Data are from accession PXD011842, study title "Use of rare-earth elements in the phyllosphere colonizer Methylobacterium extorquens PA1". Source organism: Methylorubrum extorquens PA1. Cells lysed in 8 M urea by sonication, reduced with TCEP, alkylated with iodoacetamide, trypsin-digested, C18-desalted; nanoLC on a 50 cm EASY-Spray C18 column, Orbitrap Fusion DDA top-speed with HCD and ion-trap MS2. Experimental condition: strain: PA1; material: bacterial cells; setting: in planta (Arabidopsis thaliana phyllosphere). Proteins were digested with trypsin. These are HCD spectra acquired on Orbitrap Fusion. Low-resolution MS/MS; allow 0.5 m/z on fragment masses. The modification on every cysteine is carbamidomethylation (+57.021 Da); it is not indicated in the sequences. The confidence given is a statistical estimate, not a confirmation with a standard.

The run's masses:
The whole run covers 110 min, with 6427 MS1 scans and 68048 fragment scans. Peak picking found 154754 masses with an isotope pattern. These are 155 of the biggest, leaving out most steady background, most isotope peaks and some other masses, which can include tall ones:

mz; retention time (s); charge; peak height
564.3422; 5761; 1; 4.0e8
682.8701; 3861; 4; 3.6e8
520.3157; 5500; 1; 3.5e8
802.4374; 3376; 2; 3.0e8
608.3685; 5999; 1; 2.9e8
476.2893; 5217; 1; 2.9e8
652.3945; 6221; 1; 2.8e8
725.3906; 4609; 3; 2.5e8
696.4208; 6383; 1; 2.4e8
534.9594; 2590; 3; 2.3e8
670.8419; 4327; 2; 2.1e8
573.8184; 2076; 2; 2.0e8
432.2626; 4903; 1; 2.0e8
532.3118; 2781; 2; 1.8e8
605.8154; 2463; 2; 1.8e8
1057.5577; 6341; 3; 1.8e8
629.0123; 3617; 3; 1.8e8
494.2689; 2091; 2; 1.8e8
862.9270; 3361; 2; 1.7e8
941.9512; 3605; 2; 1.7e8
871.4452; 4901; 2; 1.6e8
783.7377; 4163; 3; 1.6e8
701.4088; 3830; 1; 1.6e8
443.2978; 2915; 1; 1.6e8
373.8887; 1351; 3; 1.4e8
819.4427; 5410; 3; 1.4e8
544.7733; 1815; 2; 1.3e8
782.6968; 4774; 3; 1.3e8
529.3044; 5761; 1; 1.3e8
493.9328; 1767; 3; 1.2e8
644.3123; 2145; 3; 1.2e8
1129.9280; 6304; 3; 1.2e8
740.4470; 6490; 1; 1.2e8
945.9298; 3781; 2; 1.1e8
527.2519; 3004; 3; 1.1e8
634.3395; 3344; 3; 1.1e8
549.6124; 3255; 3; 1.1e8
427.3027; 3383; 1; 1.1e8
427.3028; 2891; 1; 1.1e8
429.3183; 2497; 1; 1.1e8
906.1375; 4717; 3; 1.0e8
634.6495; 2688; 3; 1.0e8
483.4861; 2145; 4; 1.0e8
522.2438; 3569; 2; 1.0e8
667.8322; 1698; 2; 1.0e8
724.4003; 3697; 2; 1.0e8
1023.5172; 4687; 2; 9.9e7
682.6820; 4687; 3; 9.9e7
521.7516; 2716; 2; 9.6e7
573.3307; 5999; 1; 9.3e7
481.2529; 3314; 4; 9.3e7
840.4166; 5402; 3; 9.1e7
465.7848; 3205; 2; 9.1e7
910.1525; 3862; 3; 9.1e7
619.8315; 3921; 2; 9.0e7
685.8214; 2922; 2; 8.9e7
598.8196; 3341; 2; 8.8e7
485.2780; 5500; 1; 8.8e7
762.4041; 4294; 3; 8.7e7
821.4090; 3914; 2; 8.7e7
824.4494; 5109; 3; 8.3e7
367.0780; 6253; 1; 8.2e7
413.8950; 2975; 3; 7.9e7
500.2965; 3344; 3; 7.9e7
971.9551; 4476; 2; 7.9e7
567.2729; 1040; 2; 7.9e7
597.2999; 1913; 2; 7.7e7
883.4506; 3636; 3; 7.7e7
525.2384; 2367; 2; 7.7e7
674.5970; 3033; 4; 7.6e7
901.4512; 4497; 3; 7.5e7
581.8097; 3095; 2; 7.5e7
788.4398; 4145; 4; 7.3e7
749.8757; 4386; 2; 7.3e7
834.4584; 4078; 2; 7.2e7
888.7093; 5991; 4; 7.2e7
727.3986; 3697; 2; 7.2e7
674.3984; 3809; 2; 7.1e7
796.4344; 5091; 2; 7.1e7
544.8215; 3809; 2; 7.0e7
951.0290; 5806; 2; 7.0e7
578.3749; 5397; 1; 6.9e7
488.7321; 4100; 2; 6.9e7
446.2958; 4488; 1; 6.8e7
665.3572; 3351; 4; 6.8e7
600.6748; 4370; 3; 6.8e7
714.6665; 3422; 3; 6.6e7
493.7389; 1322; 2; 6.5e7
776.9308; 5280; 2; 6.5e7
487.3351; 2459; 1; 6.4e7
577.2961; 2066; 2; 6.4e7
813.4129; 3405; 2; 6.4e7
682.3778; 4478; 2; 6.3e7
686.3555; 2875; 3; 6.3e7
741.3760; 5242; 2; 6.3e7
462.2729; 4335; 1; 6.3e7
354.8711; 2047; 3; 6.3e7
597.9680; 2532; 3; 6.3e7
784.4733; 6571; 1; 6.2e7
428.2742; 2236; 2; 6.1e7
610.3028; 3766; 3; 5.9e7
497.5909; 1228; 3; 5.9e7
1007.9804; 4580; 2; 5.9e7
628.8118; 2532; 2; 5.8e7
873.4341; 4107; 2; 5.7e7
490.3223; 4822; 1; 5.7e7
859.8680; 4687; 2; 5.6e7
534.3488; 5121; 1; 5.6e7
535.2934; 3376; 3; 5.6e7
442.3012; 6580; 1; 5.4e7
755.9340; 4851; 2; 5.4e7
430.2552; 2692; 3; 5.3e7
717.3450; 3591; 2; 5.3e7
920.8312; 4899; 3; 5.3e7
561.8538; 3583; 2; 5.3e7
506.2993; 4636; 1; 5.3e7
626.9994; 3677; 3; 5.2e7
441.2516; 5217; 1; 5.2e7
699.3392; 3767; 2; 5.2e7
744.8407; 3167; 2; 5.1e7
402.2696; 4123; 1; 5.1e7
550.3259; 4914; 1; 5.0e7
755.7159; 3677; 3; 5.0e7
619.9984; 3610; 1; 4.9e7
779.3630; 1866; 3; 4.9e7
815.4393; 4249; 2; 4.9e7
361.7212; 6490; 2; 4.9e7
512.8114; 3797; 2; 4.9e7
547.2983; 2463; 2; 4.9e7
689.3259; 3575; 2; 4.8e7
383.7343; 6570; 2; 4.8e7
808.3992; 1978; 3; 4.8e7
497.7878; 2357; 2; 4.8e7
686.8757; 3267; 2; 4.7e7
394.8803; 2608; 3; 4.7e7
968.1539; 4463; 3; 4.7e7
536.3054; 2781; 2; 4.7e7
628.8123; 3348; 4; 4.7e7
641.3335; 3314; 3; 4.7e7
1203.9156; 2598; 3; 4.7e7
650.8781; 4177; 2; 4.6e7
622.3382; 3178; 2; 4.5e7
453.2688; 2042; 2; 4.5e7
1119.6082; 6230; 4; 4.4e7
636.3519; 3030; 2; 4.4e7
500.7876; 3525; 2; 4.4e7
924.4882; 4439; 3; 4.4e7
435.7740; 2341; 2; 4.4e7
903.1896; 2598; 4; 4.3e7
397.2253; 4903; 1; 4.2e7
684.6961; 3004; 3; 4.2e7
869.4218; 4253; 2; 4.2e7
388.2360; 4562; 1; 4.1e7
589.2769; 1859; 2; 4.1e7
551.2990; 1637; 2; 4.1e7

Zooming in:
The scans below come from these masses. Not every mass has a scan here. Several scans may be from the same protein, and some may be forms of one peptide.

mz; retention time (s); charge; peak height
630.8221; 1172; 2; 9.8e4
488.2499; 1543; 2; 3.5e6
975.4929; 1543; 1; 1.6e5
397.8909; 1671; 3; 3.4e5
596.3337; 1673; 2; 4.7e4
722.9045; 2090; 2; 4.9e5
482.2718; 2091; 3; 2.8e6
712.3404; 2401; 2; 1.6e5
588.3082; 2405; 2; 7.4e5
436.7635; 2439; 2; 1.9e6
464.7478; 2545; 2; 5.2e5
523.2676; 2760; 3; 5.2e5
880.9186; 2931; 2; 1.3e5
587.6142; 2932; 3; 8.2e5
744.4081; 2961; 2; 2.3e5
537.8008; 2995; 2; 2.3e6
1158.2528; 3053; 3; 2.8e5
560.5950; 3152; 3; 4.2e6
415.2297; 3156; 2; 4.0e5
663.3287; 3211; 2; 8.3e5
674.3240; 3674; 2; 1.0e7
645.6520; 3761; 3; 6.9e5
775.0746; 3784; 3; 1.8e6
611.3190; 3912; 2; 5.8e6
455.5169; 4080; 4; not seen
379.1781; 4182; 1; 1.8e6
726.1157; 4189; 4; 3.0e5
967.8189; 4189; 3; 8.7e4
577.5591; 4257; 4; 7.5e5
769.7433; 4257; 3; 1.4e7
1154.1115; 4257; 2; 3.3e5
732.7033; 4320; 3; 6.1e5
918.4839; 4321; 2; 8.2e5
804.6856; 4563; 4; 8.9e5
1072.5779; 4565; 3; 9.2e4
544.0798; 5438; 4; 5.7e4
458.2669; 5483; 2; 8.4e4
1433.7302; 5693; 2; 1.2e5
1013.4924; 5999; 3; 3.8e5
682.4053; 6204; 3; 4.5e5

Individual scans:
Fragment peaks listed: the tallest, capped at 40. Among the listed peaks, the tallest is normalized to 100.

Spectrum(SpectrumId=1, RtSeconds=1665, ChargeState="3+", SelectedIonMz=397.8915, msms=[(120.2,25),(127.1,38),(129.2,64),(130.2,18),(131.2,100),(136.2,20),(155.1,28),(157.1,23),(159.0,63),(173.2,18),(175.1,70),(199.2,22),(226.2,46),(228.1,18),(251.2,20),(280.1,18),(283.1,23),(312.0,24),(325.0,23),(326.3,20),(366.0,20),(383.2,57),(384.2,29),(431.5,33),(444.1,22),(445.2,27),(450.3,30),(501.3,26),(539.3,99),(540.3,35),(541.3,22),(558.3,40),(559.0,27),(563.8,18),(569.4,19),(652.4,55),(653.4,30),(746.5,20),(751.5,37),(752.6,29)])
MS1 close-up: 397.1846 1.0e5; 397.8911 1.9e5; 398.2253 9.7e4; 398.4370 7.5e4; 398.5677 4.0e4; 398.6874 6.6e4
Marked peaks: 175.1 y(1) +R, 383.2 y(3) +AH, 539.3 y(5) +GV, 652.4 y(6) +L, 751.5 y(7) +V, 251.2 y(7)(3+), 159.0 b(2) +SA, 131.2 a(2)
Candidate: SAGPQVLGVAHR
Estimated probability: 99%

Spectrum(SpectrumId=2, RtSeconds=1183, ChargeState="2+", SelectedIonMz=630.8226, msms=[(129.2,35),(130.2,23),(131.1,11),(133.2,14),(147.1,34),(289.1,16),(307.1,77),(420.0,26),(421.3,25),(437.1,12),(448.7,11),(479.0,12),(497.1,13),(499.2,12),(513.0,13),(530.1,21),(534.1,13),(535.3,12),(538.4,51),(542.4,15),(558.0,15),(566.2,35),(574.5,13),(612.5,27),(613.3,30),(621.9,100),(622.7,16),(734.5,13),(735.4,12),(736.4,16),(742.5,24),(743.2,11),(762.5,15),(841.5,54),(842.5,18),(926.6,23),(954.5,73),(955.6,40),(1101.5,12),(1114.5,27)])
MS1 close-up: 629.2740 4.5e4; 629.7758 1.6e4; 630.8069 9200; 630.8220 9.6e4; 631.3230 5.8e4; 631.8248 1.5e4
Marked peaks: 147.1 y(1) +K, 307.1 y(2) +C, 762.5 y(7), 566.2 y(10)(2+) +RNV, 499.2 b(4), 613.3 b(6) +GG, 742.5 b(7) +E, 841.5 b(8) +V, 421.3 b(8)(2+), 954.5 b(9) +L, 1114.5 b(10) +C, 129.2 y(1)-H2O, 289.1 y(2)-H2O, 538.4 b(5)-H2O, 621.9 p-H2O(2+), 842.5 b(8) M+1, 955.6 b(9) M+1
Candidate: ERNVGGEVLCK
Estimated probability: 99%

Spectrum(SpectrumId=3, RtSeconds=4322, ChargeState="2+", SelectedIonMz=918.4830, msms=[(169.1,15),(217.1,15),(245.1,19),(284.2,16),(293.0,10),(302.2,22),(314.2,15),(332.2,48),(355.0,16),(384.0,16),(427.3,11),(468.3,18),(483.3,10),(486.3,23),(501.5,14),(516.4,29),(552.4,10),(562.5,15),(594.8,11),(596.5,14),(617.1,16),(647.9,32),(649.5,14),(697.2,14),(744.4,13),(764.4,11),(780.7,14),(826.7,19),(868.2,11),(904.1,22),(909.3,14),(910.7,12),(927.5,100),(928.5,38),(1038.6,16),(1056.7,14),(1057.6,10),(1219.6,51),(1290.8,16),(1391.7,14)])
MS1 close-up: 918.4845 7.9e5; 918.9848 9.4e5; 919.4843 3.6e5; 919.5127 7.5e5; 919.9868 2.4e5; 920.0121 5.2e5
Marked peaks: 332.2 y(3) +NAK, 516.4 y(5) +AL, 927.5 y(10), 1056.7 y(11) +E, 1219.6 y(12) +Y, 1290.8 y(13) +A, 245.1 b(2) +LM, 1038.6 y(11)-H2O, 217.1 a(2), 314.2 b(3)-H2O or y(3)-H2O, 427.3 b(4)-H2O or y(4)-H2O, 1391.7 y(14) or b(14), 928.5 y(10) M+1, 1057.6 y(11) M+1
Candidate: LMSLTAYEPSGAVALNAK
Estimated probability: 90%

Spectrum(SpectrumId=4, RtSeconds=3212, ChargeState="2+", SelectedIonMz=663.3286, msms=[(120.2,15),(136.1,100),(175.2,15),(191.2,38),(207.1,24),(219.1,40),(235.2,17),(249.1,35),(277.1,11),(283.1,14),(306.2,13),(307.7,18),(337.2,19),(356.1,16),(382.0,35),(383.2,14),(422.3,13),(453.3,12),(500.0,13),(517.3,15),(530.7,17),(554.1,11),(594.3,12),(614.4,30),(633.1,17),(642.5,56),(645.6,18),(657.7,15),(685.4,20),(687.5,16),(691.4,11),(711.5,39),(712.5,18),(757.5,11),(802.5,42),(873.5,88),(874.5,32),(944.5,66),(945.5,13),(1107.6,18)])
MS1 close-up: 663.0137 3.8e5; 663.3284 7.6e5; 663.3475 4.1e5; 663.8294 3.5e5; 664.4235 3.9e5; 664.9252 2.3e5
Marked peaks: 175.2 y(1) +R, 687.5 y(6), 802.5 y(7) +D, 873.5 y(8) +A, 944.5 y(9) +A, 1107.6 y(10) +Y, 219.1 b(2) +AF, 382.0 b(3) +Y, 453.3 b(4) +A, 191.2 a(2), 120.2 imm F, 136.1 imm Y, 874.5 y(8) M+1, 945.5 y(9) M+1
Candidate: AFYAADDINAVR
Estimated probability: 99%

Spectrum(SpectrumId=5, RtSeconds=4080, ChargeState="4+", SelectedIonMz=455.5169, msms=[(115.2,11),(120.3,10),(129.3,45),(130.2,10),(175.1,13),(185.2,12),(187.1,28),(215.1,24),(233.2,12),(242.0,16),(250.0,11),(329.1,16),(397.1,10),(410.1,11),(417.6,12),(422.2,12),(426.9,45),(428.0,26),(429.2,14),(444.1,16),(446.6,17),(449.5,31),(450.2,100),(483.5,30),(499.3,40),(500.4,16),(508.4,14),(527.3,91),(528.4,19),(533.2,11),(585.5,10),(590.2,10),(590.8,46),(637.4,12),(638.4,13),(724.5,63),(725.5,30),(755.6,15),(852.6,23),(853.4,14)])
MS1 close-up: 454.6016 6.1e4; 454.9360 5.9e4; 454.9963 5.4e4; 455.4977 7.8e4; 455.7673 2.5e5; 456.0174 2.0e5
Marked peaks: 175.1 y(1) +R, 508.4 y(4) +GYI, 637.4 y(5) +E, 724.5 y(6) +S, 852.6 y(7) +K, 426.9 y(7)(2+), 483.5 y(8)(2+) +L, 533.2 y(9)(2+) +V, 527.3 b(5), 755.6 b(7) +LD, 528.4 b(5) M+1, 725.5 y(6) M+1, 853.4 y(7) M+1
Candidate: LRASVLDVLKSEGYIR
Estimated probability: 99%

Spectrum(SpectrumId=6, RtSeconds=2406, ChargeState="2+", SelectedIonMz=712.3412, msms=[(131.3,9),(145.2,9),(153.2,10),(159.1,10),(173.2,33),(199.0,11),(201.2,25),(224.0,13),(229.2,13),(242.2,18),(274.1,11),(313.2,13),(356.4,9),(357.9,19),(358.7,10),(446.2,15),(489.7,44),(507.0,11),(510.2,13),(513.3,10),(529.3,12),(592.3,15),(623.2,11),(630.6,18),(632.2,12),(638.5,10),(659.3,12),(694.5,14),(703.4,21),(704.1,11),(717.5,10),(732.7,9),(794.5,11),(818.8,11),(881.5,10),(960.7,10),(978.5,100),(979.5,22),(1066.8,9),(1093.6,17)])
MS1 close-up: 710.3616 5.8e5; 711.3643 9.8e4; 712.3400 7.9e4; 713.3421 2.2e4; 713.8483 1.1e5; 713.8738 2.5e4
Marked peaks: 510.2 y(4), 623.2 y(5) +L, 794.5 y(7) +GN, 881.5 y(8) +S, 978.5 y(9) +P, 489.7 y(9)(2+), 1093.6 y(10) +D, 173.2 b(2) +AT, 446.2 b(5) +SAD, 242.2 b(3)-H2O, 313.2 b(4)-H2O, 145.2 a(2), 703.4 p-H2O(2+), 979.5 y(9) M+1
Candidate: ATSADPSGNLSFEK
Estimated probability: 99%

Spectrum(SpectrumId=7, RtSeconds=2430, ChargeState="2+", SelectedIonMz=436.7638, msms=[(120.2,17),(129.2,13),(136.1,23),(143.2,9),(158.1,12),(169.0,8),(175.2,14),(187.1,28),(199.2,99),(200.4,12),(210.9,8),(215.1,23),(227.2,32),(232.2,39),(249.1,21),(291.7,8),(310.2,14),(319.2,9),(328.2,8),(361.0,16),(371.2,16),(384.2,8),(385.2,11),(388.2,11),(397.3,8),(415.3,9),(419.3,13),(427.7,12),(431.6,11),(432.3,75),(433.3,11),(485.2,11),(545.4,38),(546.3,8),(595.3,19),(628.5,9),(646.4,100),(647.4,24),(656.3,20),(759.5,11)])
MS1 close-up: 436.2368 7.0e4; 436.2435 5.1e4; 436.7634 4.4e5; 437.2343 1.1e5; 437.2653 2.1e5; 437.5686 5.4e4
Marked peaks: 175.2 y(1) +R, 232.2 y(2) +G, 432.3 y(4) +AE, 545.4 y(5) +L, 646.4 y(6) +T, 759.5 y(7) +L, 227.2 b(2) +LL, 328.2 b(3) +T, 158.1 y(1)-NH3, 215.1 y(2)-NH3, 310.2 b(3)-H2O, 199.2 a(2), 427.7 p-H2O(2+), 433.3 y(4) M+1, 546.3 y(5) M+1, 647.4 y(6) M+1
Candidate: LLTLAEGR
Estimated probability: 99%

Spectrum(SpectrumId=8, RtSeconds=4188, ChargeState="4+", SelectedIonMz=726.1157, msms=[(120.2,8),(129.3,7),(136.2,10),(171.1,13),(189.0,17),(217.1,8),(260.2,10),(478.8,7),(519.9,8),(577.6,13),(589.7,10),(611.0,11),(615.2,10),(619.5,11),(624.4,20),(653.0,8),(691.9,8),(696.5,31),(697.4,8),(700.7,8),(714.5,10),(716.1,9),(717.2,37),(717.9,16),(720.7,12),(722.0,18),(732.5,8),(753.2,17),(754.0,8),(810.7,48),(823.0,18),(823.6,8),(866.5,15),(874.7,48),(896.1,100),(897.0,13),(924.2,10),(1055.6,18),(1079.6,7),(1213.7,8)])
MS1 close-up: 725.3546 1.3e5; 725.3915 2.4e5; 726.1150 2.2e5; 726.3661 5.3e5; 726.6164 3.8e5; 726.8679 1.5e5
Marked peaks: 260.2 y(2) +LK, 611.0 y(10)(2+), 696.5 y(12)(2+) +GN, 753.2 y(13)(2+) +L, 810.7 y(14)(2+) +D, 874.7 y(15)(2+) +Q, 924.2 y(16)(2+) +V, 896.1 y(23)(3+), 217.1 b(2) +SE, 1055.6 b(9), 129.3 y(1)-H2O, 189.0 a(2), 722.0 p-H2O(4+), 120.2 imm F, 136.2 imm Y
Candidate: SEGYIRDYAVQDLGNGRTEFQIELK
Estimated probability: 90%

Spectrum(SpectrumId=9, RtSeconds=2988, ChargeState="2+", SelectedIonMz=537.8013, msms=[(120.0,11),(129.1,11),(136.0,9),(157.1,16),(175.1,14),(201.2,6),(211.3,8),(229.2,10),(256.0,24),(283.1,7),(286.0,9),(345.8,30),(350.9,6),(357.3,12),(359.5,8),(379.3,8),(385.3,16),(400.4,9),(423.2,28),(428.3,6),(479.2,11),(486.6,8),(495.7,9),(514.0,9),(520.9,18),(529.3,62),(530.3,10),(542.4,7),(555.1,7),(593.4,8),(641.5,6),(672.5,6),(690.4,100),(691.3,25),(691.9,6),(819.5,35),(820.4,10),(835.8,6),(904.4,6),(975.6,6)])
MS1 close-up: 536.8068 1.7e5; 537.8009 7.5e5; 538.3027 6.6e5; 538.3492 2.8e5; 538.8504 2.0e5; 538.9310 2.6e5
Marked peaks: 175.1 y(1) +R, 423.2 y(3) +FT, 593.4 y(5) +AV, 690.4 y(6) +P, 345.8 y(6)(2+), 819.5 y(7) +E, 975.6 y(9) +GV, 157.1 b(2) +VG, 256.0 b(3) +V, 385.3 b(4) +E, 672.5 y(6)-H2O, 129.1 a(2), 357.3 a(4), 529.3 p-H2O(2+), 120.0 imm F, 691.3 y(6) M+1, 820.4 y(7) M+1
Candidate: VGVEPAVFTR
Estimated probability: 99%

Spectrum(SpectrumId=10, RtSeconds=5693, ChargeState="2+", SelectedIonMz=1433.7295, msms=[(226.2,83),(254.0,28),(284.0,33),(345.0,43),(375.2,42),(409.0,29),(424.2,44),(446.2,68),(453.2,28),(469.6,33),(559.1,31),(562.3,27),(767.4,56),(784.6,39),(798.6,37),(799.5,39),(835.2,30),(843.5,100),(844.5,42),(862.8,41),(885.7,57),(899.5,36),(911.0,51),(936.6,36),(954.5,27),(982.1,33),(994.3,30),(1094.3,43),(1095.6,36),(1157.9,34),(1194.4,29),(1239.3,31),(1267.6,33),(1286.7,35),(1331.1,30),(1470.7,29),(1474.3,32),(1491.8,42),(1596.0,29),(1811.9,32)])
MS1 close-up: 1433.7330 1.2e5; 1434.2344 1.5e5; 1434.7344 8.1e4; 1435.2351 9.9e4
Marked peaks: 562.3 y(5), 843.5 y(8) +PIA, 1157.9 y(10) +WQ, 1811.9 y(18), 345.0 b(3) +TNE, 446.2 b(4) +T, 784.6 b(7) +PQI, 954.5 y(9)-NH3, 1267.6 y(12)-H2O, 767.4 b(7)-NH3, 1095.6 b(11)-NH3, 844.5 y(8) M+1
Candidate: TNETPQILASGDVAAIGAWQPIAGQAMR
Estimated probability: 90%

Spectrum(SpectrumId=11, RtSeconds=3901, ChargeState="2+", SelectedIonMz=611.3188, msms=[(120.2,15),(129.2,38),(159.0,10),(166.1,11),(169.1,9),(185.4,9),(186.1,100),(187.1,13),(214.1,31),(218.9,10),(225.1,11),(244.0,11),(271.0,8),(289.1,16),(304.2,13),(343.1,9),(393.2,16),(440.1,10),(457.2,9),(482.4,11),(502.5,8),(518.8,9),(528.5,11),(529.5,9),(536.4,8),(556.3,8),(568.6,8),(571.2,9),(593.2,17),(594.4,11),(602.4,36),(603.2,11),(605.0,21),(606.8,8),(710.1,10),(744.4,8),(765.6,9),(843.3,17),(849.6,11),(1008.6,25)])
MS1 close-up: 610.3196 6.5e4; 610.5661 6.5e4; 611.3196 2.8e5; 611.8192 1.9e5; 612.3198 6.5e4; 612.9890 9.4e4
Marked peaks: 166.1 y(1) +F, 393.2 y(3) +KV, 765.6 y(6) +VLC, 1008.6 y(9) +GGE, 214.1 b(2) +NV, 271.0 b(3) +G, 457.2 b(5) +GE, 556.3 b(6) +V, 440.1 b(5)-NH3, 186.1 a(2), 602.4 p-H2O(2+), 120.2 imm F
Candidate: NVGGEVLCKVF
Estimated probability: 99%

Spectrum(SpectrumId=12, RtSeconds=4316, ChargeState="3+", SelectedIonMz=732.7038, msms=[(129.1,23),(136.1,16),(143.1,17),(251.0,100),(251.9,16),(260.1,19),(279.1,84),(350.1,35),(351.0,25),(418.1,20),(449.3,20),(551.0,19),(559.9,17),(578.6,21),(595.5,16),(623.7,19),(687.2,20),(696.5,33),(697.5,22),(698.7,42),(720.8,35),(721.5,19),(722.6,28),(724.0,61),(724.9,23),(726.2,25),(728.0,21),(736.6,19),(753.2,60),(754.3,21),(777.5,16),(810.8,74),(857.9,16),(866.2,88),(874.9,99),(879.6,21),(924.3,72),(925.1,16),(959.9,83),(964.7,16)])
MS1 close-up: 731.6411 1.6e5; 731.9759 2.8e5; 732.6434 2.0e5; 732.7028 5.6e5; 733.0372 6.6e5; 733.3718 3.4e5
Compared with scan 8, this peptide measures about 705.34 Da lighter. The peaks in common include that scan's y(2), y(12)(2+), y(13)(2+), y(14)(2+), y(15)(2+) and y(16)(2+). Shifted by that mass: scan 8's b(9) to 350.1 (b(3) here).
Marked peaks: 260.1 y(2) +LK, 777.5 y(6), 696.5 y(12)(2+), 753.2 y(13)(2+) +L, 810.8 y(14)(2+) +D, 874.9 y(15)(2+) +Q, 924.3 y(16)(2+) +V, 279.1 b(2) +DY, 350.1 b(3) +A, 449.3 b(4) +V, 595.5 b(11)(2+), 129.1 y(1)-H2O, 251.0 a(2), 959.9 y(17)(2+) or b(17)-H2O(2+), 136.1 imm Y
Candidate: DYAVQDLGNGRTEFQIELK
Estimated probability: 99%

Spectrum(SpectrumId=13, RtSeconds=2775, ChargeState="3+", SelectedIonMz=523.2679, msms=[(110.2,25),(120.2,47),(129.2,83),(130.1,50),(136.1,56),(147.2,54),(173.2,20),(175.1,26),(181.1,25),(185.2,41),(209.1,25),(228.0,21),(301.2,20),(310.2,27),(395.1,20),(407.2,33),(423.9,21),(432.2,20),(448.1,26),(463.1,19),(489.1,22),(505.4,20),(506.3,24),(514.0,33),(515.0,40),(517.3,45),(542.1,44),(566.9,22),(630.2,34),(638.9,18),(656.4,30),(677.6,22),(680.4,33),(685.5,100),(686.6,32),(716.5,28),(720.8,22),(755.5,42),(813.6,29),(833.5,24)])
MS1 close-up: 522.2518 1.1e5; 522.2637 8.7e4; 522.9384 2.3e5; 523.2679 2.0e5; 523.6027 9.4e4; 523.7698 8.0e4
Marked peaks: 147.2 y(1) +K, 310.2 y(2) +Y, 685.5 y(5) +FEV, 813.6 y(6) +K, 407.2 y(6)(2+), 514.0 y(8)(2+) +NV, 680.4 y(11)(2+) +DAF, 209.1 b(2) +HA, 656.4 b(6), 755.5 b(7) +V, 630.2 b(11)(2+), 129.2 y(1)-H2O, 181.1 a(2), 517.3 p-H2O(3+), 110.2 imm H, 120.2 imm F, 136.1 imm Y, 686.6 y(5) M+1
Candidate: HADAFNVKFEVYK
Estimated probability: 99%

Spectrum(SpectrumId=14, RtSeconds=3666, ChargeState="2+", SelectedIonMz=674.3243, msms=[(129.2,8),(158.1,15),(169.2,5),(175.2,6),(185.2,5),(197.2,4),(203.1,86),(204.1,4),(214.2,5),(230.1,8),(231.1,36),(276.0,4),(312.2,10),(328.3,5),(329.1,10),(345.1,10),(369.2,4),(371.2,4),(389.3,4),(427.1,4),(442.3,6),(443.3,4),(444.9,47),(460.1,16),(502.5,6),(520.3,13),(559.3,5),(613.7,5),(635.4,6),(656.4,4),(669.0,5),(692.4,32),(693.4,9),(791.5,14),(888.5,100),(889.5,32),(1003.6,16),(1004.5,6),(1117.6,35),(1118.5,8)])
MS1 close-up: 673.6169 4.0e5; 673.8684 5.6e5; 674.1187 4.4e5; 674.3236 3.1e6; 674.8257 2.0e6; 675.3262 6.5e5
Marked peaks: 175.2 y(1) +R, 389.3 y(3) +LT, 520.3 y(4) +M, 635.4 y(5) +D, 692.4 y(6) +G, 791.5 y(7) +V, 888.5 y(8) +P, 444.9 y(8)(2+), 1003.6 y(9) +D, 1117.6 y(10) +N, 559.3 y(10)(2+), 231.1 b(2) +MV, 345.1 b(3) +N, 460.1 b(4) +D, 656.4 b(6) +PV, 158.1 y(1)-NH3, 371.2 y(3)-H2O, 214.2 b(2)-NH3, 328.3 b(3)-NH3, 442.3 b(4)-H2O, 203.1 a(2), 693.4 y(6) M+1, 889.5 y(8) M+1, 1004.5 y(9) M+1, 1118.5 y(10) M+1
Candidate: MVNDPVGDMLTR
Estimated probability: 99%

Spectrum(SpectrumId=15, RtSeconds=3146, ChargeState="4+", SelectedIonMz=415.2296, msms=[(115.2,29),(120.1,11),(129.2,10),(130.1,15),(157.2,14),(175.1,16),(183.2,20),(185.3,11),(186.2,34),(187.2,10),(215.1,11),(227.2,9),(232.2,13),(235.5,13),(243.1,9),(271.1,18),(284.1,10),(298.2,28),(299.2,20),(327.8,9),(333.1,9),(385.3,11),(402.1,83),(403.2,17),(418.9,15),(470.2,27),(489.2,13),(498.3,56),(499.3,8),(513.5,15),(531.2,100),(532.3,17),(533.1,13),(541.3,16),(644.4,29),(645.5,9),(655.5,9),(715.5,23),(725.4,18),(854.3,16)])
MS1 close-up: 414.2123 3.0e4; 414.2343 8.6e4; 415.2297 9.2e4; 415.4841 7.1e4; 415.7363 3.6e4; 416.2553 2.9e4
Marked peaks: no assignments
Candidate: no peptide assigned

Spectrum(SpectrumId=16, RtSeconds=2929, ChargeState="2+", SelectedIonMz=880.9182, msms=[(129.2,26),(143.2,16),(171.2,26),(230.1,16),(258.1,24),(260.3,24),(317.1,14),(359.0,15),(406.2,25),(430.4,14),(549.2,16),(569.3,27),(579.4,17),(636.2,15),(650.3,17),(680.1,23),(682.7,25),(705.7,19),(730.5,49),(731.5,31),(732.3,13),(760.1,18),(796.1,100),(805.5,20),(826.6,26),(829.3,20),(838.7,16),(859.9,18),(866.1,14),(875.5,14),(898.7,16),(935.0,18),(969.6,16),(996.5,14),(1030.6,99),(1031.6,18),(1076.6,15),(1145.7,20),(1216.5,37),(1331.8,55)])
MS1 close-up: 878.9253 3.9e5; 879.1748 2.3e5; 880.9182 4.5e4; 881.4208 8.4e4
Marked peaks: 406.2 y(4), 569.3 y(5) +Y, 826.6 y(8) +GSL, 1030.6 y(10) +GF, 1145.7 y(11) +D, 1216.5 y(12) +A, 1331.8 y(13) +D, 730.5 y(14)(2+) +K, 796.1 y(15)(2+) +M, 171.2 b(2) +AV, 430.4 b(4) +MK, 143.2 a(2), 1031.6 y(10) M+1
Candidate: AVMKDADGFGSLYGSSR
Estimated probability: 99%

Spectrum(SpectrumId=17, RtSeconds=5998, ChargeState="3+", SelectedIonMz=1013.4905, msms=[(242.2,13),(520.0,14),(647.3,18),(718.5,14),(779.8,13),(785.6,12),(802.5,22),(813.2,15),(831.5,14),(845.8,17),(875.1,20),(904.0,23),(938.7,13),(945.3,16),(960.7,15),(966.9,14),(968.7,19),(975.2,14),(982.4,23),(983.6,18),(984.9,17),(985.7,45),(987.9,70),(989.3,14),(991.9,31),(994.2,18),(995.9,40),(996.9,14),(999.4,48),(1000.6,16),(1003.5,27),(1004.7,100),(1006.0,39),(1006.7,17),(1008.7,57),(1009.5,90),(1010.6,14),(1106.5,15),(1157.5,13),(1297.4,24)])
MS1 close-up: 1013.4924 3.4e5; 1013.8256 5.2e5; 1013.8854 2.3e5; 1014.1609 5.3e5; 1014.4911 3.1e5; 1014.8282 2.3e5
Marked peaks: 647.3 y(6), 718.5 y(7) +A, 831.5 y(8) +L, 1106.5 y(10) +DC, 1297.4 y(24)(2+), 966.9 b(19)(2+), 242.2 b(3)-H2O
Candidate: ATSADPSGNLSFEKEALTLDCLAQAMAAR
Estimated probability: 60%

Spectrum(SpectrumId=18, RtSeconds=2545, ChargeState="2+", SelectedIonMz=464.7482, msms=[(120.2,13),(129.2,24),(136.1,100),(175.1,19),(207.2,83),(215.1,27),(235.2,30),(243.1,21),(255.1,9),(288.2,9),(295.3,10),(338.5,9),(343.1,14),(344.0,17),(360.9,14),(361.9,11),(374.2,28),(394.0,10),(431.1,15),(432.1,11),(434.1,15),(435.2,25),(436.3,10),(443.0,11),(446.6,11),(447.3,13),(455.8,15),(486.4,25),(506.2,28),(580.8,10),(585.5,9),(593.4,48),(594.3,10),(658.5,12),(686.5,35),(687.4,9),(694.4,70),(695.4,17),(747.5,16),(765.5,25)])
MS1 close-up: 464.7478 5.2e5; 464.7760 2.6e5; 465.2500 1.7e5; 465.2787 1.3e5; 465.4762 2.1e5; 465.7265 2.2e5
Marked peaks: 175.1 y(1) +R, 288.2 y(2) +L, 435.2 y(3) +F, 506.2 y(4) +A, 593.4 y(5) +S, 694.4 y(6) +T, 765.5 y(7) +A, 235.2 b(2) +YA, 747.5 y(7)-H2O, 207.2 a(2), 455.8 p-H2O(2+), 120.2 imm F, 436.3 y(3) M+1, 594.3 y(5) M+1, 695.4 y(6) M+1
Candidate: YATSAFLR
Estimated probability: 99%

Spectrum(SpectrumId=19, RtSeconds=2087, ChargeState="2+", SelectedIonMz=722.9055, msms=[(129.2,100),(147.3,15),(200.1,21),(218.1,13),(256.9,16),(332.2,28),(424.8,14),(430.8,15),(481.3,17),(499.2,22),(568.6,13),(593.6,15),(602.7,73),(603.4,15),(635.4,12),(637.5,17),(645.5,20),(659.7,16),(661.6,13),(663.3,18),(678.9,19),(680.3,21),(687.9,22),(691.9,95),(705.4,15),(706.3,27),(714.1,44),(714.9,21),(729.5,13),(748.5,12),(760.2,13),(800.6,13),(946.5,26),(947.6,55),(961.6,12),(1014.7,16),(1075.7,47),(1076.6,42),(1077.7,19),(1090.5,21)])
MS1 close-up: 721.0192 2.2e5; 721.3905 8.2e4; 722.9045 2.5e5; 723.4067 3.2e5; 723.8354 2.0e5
Marked peaks: 147.3 y(1) +K, 218.1 y(2) +A, 332.2 y(3) +N, 645.5 y(6) +TLV, 946.5 y(9) +SDV, 1075.7 y(10) +E, 602.7 y(11)(2+) +K, 129.2 b(2) +AG, 499.2 b(5) +IKE, 800.6 b(8) +SDV, 1014.7 b(10) +TL, 200.1 y(2)-H2O, 481.3 b(5)-H2O, 568.6 b(6)-H2O, 714.1 p-H2O(2+)
Candidate: AGIKESDVTLVNAK
Estimated probability: 99%

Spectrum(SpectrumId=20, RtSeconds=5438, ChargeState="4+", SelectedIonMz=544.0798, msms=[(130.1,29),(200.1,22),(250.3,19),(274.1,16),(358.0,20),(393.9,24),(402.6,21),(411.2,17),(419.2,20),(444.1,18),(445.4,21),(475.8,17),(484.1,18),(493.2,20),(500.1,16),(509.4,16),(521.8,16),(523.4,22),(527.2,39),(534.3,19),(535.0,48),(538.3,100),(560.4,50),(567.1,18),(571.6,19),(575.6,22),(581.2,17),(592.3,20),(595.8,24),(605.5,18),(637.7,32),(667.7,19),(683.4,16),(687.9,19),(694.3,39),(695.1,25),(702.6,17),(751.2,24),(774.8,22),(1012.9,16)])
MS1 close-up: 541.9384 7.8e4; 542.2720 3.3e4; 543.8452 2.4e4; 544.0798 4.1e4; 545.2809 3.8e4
Marked peaks: 445.4 y(4), 560.4 y(5) +D, 393.9 y(7)(2+) +LI, 1012.9 y(9) +LL, 575.6 y(10)(2+) +H, 774.8 y(14)(2+), 527.2 b(5), 683.4 b(7) +VG, 637.7 b(12)(2+), 694.3 b(13)(2+) +L, 751.2 b(14)(2+) +L, 130.1 y(1)-NH3, 509.4 b(5)-H2O, 200.1 a(2) or b(4)(2+)
Candidate: KVGLEVGLVEHLLLIDGLQK
Estimated probability: 99%

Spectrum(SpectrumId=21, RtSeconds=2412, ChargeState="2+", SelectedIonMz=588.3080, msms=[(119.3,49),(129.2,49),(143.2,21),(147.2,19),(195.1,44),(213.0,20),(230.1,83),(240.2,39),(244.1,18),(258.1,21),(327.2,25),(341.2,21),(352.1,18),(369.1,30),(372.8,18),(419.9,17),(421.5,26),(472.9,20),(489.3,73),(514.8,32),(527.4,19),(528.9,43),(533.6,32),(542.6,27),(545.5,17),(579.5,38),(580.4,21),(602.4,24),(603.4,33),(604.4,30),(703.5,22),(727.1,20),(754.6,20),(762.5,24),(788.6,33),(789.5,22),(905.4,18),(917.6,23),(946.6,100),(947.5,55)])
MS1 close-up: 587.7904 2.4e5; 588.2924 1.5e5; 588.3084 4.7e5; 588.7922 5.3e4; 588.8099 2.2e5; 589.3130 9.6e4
Marked peaks: 147.2 y(1) +K, 533.6 y(5), 703.5 y(7) +VA, 946.6 y(10) +GDA, 230.1 b(2) +TQ, 129.2 y(1)-H2O, 213.0 b(2)-NH3, 579.5 p-H2O(2+), 947.5 y(10) M+1
Candidate: TQGDAVAIMAAK
Estimated probability: 99%

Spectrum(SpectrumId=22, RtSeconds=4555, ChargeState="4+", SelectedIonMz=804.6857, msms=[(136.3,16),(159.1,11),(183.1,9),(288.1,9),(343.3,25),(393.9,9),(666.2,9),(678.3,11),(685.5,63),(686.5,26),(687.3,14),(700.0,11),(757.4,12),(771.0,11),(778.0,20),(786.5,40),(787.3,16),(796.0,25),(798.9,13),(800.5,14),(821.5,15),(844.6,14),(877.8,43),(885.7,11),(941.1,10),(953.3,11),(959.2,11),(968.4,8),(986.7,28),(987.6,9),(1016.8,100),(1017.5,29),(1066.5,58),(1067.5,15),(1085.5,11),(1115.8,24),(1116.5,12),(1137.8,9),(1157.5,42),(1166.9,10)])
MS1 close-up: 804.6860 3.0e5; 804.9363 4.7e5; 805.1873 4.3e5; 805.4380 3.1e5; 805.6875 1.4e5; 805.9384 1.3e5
Marked peaks: 159.1 y(3)(2+) +AAR, 685.5 y(7), 343.3 y(7)(2+), 786.5 y(8) +T, 393.9 y(8)(2+), 885.7 y(9) +V, 986.7 y(10) +T, 877.8 b(18)(2+), 959.2 b(19)(2+) +Y, 1016.8 b(20)(2+) +D, 1066.5 b(21)(2+) +V, 1115.8 b(22)(2+) +V, 778.0 b(23)(3+) +T, 1157.5 b(23)-H2O(2+), 1085.5 y(11) or b(12)-NH3, 800.5 p-H2O(4+), 136.3 imm Y, 686.5 y(7) M+1, 787.3 y(8) M+1, 987.6 y(10) M+1
Candidate: GAAGARPLYSSADRPGLIYDVVTVTPASLAAR
Estimated probability: 90%

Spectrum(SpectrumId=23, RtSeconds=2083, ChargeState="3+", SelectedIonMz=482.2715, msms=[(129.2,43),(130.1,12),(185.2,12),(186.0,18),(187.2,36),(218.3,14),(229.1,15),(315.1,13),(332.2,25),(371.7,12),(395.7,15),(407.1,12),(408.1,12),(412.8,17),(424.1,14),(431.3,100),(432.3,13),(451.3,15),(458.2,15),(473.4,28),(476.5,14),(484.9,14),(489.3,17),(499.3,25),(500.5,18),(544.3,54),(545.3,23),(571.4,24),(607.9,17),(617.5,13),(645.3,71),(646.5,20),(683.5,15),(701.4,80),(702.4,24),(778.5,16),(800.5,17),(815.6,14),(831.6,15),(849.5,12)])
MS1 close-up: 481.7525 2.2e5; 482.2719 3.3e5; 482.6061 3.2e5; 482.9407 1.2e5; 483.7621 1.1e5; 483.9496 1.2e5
The same neutral mass as scan 19, in a different charge state and at about the same time. Recurring here: scan 19's b(5), b(8), y(2), y(3) and y(6).
Marked peaks: 218.3 y(2) +AK, 332.2 y(3) +N, 431.3 y(4) +V, 544.3 y(5) +L, 645.3 y(6) +T, 499.3 b(5), 701.4 b(7) +SD, 800.5 b(8) +V, 451.3 b(9)(2+) +T, 129.2 b(2) or y(1)-H2O, 476.5 p-H2O(3+), 432.3 y(4) M+1, 545.3 y(5) M+1, 646.5 y(6) M+1, 702.4 b(7) M+1
Candidate: AGIKESDVTLVNAK
Estimated probability: 99%

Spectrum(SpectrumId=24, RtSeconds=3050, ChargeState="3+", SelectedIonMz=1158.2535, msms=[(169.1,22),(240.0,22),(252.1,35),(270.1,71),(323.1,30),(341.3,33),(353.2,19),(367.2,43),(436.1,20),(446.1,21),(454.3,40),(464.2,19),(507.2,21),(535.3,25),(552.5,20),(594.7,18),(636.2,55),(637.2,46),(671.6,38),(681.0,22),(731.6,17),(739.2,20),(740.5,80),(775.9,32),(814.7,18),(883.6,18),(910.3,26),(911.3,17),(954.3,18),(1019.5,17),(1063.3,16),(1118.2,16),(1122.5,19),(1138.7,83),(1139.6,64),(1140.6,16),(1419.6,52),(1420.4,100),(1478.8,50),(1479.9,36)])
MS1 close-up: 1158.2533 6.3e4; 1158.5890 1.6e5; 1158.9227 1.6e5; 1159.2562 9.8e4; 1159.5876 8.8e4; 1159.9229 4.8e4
Marked peaks: no assignments
Candidate: unknown

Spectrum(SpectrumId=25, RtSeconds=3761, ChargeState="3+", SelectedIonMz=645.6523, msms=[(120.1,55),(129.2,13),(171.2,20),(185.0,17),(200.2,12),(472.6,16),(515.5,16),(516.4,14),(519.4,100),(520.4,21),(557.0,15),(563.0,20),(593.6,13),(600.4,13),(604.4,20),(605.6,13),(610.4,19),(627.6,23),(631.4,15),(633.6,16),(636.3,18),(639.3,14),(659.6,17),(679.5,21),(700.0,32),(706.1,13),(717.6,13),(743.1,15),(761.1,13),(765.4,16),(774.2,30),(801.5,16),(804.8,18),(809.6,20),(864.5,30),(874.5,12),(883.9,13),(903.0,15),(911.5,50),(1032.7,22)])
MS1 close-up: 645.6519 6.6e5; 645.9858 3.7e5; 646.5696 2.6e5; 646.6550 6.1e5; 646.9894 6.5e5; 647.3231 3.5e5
Marked peaks: 519.4 y(5), 864.5 y(8) +DTE, 774.2 y(14)(2+), 809.6 y(15)(2+) +A, 911.5 y(17)(2+) +GF, 171.2 b(2) +LG, 472.6 b(9)(2+), 129.2 y(1)-H2O, 200.2 y(2)-H2O, 631.4 y(6)-NH3, 700.0 b(13)-H2O(2+) or y(13)(2+), 120.1 imm F, 520.4 y(5) M+1
Candidate: LGFAFHVNGQDTEPGFAK
Estimated probability: 99%

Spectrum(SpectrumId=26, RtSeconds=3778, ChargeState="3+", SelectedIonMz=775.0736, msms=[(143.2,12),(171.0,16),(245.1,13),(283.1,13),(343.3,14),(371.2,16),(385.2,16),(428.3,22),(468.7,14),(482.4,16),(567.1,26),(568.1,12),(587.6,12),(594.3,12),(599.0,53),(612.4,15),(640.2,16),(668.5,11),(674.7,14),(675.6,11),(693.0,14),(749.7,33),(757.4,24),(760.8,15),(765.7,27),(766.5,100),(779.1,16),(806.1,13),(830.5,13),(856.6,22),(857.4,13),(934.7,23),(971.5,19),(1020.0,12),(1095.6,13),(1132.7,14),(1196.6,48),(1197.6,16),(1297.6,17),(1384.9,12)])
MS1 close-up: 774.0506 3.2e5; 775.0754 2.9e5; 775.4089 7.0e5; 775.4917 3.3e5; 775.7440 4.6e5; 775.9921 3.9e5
Marked peaks: 482.4 y(4), 668.5 y(6) +AD, 971.5 y(9) +GVM(ox), 1196.6 y(11) +PQ, 599.0 y(11)(2+), 1297.6 y(12) +T, 693.0 y(13)(2+) +S, 749.7 y(14)(2+) +I, 806.1 y(15)(2+) +I, 856.6 y(16)(2+) +T, 934.7 y(18)(2+) +GV, 1020.0 y(20)(2+) +GL, 171.0 b(2) +VA, 343.3 b(4) +DG, 612.4 b(7) +LGV, 594.3 b(7)-H2O, 143.2 a(2), 428.3 a(5), 1197.6 y(11) M+1
Candidate: VADGLGVTIISTPQGVM(ox)ADHVAR
Estimated probability: 99%

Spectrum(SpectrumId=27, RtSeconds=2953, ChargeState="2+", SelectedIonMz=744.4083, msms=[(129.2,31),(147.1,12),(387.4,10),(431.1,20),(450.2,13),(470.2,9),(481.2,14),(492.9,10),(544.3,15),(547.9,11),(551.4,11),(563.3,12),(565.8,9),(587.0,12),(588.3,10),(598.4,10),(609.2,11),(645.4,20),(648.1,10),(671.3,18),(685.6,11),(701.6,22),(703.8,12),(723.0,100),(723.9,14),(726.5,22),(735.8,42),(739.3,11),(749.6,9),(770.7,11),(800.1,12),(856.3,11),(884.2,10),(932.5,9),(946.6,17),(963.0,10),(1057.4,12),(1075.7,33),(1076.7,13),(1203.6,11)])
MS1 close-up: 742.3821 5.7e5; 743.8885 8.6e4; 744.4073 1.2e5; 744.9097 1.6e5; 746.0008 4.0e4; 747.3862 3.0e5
Compared with scan 19, the neutral mass is about 43.01 Da heavier. Recurring here: that scan's y(1), y(6), y(9) and y(10). Moved by the same mass: that scan's b(10) to 1057.4.
Marked peaks: 147.1 y(1) +K, 431.1 y(4) +VNA, 544.3 y(5) +L, 645.4 y(6) +T, 946.6 y(9) +SDV, 1075.7 y(10) +E, 1203.6 y(11) +K, 1057.4 b(10), 129.2 y(1)-H2O, 726.5 y(7)-H2O or b(7)-H2O, 735.8 p-H2O(2+), 1076.7 y(10) M+1
Candidate: (carb)-AGIKESDVTLVNAK
Estimated probability: 75%

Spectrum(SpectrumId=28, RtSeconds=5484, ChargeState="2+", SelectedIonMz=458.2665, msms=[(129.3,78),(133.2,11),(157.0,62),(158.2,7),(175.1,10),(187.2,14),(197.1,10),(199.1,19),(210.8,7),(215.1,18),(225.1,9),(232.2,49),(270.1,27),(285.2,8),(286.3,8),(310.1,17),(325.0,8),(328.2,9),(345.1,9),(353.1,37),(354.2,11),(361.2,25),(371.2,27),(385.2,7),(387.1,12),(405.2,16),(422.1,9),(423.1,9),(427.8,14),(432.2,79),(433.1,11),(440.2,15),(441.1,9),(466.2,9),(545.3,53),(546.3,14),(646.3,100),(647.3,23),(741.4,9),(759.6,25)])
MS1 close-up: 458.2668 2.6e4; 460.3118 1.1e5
Relative to scan 7, this peptide measures about 43.01 Da heavier. The peaks in common include that scan's y(1), y(2), y(4), y(5), y(6) and y(7). Shifted by that mass: scan 7's b(2) to 270.1, b(3) to 371.2.
Marked peaks: 175.1 y(1) +R, 232.2 y(2) +G, 361.2 y(3) +E, 432.2 y(4) +A, 545.3 y(5) +L, 646.3 y(6) +T, 759.6 y(7) +L, 157.0 b(1) +(carb)-L, 270.1 b(2) +L, 371.2 b(3) +T, 741.4 b(7), 215.1 y(2)-NH3, 353.1 b(3)-H2O, 129.3 a(1), 354.2 b(3)-H2O M+1, 433.1 y(4) M+1, 546.3 y(5) M+1, 647.3 y(6) M+1
Candidate: (carb)-LLTLAEGR
Estimated probability: 90%

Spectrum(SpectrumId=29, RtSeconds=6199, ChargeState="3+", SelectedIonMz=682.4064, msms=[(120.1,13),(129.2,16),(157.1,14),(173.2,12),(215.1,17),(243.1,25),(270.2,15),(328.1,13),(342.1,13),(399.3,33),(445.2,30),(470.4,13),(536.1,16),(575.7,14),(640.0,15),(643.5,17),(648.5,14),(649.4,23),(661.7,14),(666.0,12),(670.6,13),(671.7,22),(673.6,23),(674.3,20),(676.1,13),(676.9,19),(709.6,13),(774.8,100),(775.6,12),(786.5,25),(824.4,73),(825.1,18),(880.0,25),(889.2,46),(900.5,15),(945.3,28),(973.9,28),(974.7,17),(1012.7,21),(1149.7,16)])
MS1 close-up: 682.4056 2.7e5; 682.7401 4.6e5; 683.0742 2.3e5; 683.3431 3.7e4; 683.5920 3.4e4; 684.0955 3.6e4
Compared with scan 20, this peptide measures about 128.09 Da lighter. Recurring here: that scan's y(4), y(9), y(10)(2+) and y(14)(2+). Shifted by that mass: scan 20's b(5) to 399.3 (b(4) here).
Marked peaks: 445.2 y(4), 786.5 y(7) +LID, 1012.7 y(9) +LL, 1149.7 y(10) +H, 575.7 y(10)(2+), 640.0 y(11)(2+) +E, 774.8 y(14)(2+) +GLV, 824.4 y(15)(2+) +V, 945.3 y(17)(2+) +LE, 973.9 y(18)(2+) +G, 157.1 b(2) +VG, 270.2 b(3) +L, 399.3 b(4) +E, 129.2 a(2) or y(1)-H2O
Candidate: VGLEVGLVEHLLLIDGLQK
Estimated probability: 99%

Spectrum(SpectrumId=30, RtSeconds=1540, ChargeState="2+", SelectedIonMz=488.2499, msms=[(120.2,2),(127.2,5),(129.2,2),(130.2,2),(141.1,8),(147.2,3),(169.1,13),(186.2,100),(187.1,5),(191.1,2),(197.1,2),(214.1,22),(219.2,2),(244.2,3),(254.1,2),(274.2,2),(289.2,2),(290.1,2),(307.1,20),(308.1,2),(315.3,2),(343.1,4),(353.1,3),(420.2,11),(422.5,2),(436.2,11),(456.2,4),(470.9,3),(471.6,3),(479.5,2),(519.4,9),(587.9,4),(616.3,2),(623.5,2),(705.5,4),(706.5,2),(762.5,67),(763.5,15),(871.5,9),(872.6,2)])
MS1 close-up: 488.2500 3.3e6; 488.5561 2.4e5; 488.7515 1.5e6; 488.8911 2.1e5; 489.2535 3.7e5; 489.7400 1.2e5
Compared with scan 11, this peptide measures about 246.14 Da lighter. Recurring here: that scan's b(2). Shifted by that mass: that scan's y(3) to 147.2 (y(1) here), y(6) to 519.4 (y(4) here), y(9) to 762.5 (y(7) here).
Marked peaks: 147.2 y(1) +K, 307.1 y(2) +C, 420.2 y(3) +L, 519.4 y(4) +V, 705.5 y(6) +GE, 762.5 y(7) +G, 214.1 b(2) +NV, 129.2 y(1)-H2O, 289.2 y(2)-H2O, 290.1 y(2)-NH3, 197.1 b(2)-NH3, 186.2 a(2), 479.5 p-H2O(2+), 706.5 y(6) M+1, 763.5 y(7) M+1
Candidate: NVGGEVLCK
Estimated probability: 99%

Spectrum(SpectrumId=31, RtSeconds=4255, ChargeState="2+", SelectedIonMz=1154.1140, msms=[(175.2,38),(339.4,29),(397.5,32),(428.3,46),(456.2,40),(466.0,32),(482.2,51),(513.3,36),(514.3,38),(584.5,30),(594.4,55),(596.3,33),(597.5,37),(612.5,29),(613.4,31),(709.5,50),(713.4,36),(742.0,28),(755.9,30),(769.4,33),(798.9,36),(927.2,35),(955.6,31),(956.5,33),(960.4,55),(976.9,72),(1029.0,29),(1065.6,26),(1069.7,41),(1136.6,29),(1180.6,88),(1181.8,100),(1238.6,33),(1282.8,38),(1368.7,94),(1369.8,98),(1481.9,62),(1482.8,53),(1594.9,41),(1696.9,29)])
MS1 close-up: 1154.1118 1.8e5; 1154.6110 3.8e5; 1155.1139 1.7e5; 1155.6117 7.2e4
Relative to scan 26, the neutral mass is about 15.99 Da lighter. Recurring here: scan 26's b(7) and y(4). Shifted by that mass: that scan's y(9) to 955.6, y(11) to 1180.6.
Marked peaks: 175.2 y(1) +R, 482.2 y(4) +HVA, 597.5 y(5) +D, 955.6 y(9), 1180.6 y(11) +PQ, 1368.7 y(13) +ST, 1481.9 y(14) +I, 1594.9 y(15) +I, 456.2 b(5), 513.3 b(6) +G, 612.5 b(7) +V, 713.4 b(8) +T, 1065.6 y(10)-H2O, 594.4 b(7)-H2O, 428.3 a(5), 584.5 a(7), 1369.8 y(13) M+1, 1482.8 y(14) M+1
Candidate: VADGLGVTIISTPQGVMADHVAR
Estimated probability: 99%

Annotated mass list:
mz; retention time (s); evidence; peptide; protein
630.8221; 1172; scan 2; ERNVGGEVLCK; rpsH
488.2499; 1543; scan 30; NVGGEVLCK; rpsH
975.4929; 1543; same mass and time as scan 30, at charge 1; NVGGEVLCK; rpsH
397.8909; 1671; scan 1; SAGPQVLGVAHR; Putative ABC-type Co2+ transport system, periplasmic component (B7KRY6)
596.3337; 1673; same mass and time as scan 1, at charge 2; SAGPQVLGVAHR; Putative ABC-type Co2+ transport system, periplasmic component (B7KRY6)
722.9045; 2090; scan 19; AGIKESDVTLVNAK; ABC transporter substrate-binding protein (A0AAX3WDF0)
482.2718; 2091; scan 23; AGIKESDVTLVNAK; ABC transporter substrate-binding protein (A0AAX3WDF0)
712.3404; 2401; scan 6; ATSADPSGNLSFEK; Acyl CoA:acetate/3-ketoacid CoA transferase (A0A1P8QV87)
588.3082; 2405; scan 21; TQGDAVAIMAAK; ABC transporter substrate-binding protein (A0AAX3WDF0)
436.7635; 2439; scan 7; LLTLAEGR; ABC transporter substrate-binding protein (A0AAX3WDF0)
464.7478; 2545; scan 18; YATSAFLR; Acyl CoA:acetate/3-ketoacid CoA transferase (A0A1P8QV87)
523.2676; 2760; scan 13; HADAFNVKFEVYK; ABC transporter substrate-binding protein (A0AAX3WDF0)
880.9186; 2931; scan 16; AVMKDADGFGSLYGSSR; ABC transporter substrate-binding protein (A0AAX3WDF0)
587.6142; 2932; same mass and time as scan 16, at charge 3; AVMKDADGFGSLYGSSR; ABC transporter substrate-binding protein (A0AAX3WDF0)
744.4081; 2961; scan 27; (carb)-AGIKESDVTLVNAK (uncertain); ABC transporter substrate-binding protein (A0AAX3WDF0), if the peptide is right
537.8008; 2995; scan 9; VGVEPAVFTR; ABC transporter substrate-binding protein (A0AAX3WDF0)
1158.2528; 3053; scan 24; unassigned; -
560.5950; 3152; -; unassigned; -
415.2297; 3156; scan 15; unassigned; -
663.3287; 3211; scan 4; AFYAADDINAVR; DUF3828 domain-containing protein (A0A1S1P1J8)
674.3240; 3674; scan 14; MVNDPVGDMLTR; rpsH
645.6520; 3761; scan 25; LGFAFHVNGQDTEPGFAK; DUF3828 domain-containing protein (A0A1S1P1J8)
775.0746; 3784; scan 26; VADGLGVTIISTPQGVM(ox)ADHVAR; rpsH
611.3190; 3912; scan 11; NVGGEVLCKVF; rpsH
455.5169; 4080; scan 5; LRASVLDVLKSEGYIR; rpsH
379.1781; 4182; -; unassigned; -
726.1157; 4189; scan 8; SEGYIRDYAVQDLGNGRTEFQIELK; rpsH
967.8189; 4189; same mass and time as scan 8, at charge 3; SEGYIRDYAVQDLGNGRTEFQIELK; rpsH
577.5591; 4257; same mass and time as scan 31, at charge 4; VADGLGVTIISTPQGVMADHVAR; rpsH
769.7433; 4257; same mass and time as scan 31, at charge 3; VADGLGVTIISTPQGVMADHVAR; rpsH
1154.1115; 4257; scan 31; VADGLGVTIISTPQGVMADHVAR; rpsH
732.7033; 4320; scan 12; DYAVQDLGNGRTEFQIELK; rpsH
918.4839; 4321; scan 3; LMSLTAYEPSGAVALNAK; Putative ABC-type Co2+ transport system, periplasmic component (B7KRY6)
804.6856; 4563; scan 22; GAAGARPLYSSADRPGLIYDVVTVTPASLAAR; ABC transporter substrate-binding protein (A0AAX3WDF0)
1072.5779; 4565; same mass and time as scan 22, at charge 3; GAAGARPLYSSADRPGLIYDVVTVTPASLAAR; ABC transporter substrate-binding protein (A0AAX3WDF0)
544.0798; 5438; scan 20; KVGLEVGLVEHLLLIDGLQK; ABC transporter substrate-binding protein (A0AAX3WDF0)
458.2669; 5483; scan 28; (carb)-LLTLAEGR; ABC transporter substrate-binding protein (A0AAX3WDF0)
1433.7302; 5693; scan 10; TNETPQILASGDVAAIGAWQPIAGQAMR; ABC transporter substrate-binding protein (A0AAX3WDF0)
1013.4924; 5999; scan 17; ATSADPSGNLSFEKEALTLDCLAQAMAAR (uncertain); Acyl CoA:acetate/3-ketoacid CoA transferase (A0A1P8QV87), if the peptide is right
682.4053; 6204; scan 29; VGLEVGLVEHLLLIDGLQK; ABC transporter substrate-binding protein (A0AAX3WDF0)

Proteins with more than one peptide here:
- Scans 1 and 3: 2 peptides of Putative ABC-type Co2+ transport system, periplasmic component (Mchl_1473, B7KRY6, Methylorubrum extorquens). These scans cover residues 49-66 and 203-214 of its 243 residues.
- Scans 2, 5, 8, 11, 12, 14, 26, 30 and 31: 8 peptides of Small ribosomal subunit protein uS8 (rpsH, A0A1S1PAI5, Methylorubrum extorquens). These scans cover residues 1-12, 31-65 and 96-131 of its 131 residues.
- Scans 4 and 25: 2 peptides of DUF3828 domain-containing protein (BK022_18290, A0A1S1P1J8, Methylorubrum extorquens). These scans cover residues 32-43 and 67-84 of its 147 residues.
- Scans 6 and 18: 2 peptides of Acyl CoA:acetate/3-ketoacid CoA transferase (KEC54_11815, A0A1P8QV87, Methylorubrum extorquens). These scans cover residues 178-191 and 606-613 of its 660 residues. Scan 17 may belong here too.
- Scans 7, 9, 10, 13, 16, 19, 20, 21, 22, 23, 28 and 29: 10 peptides of ABC transporter substrate-binding protein (KEC54_21045, A0AAX3WDF0, Methylorubrum extorquens). These scans cover residues 138-231, 254-275 and 282-319 of its 336 residues. Scan 27 may belong here too.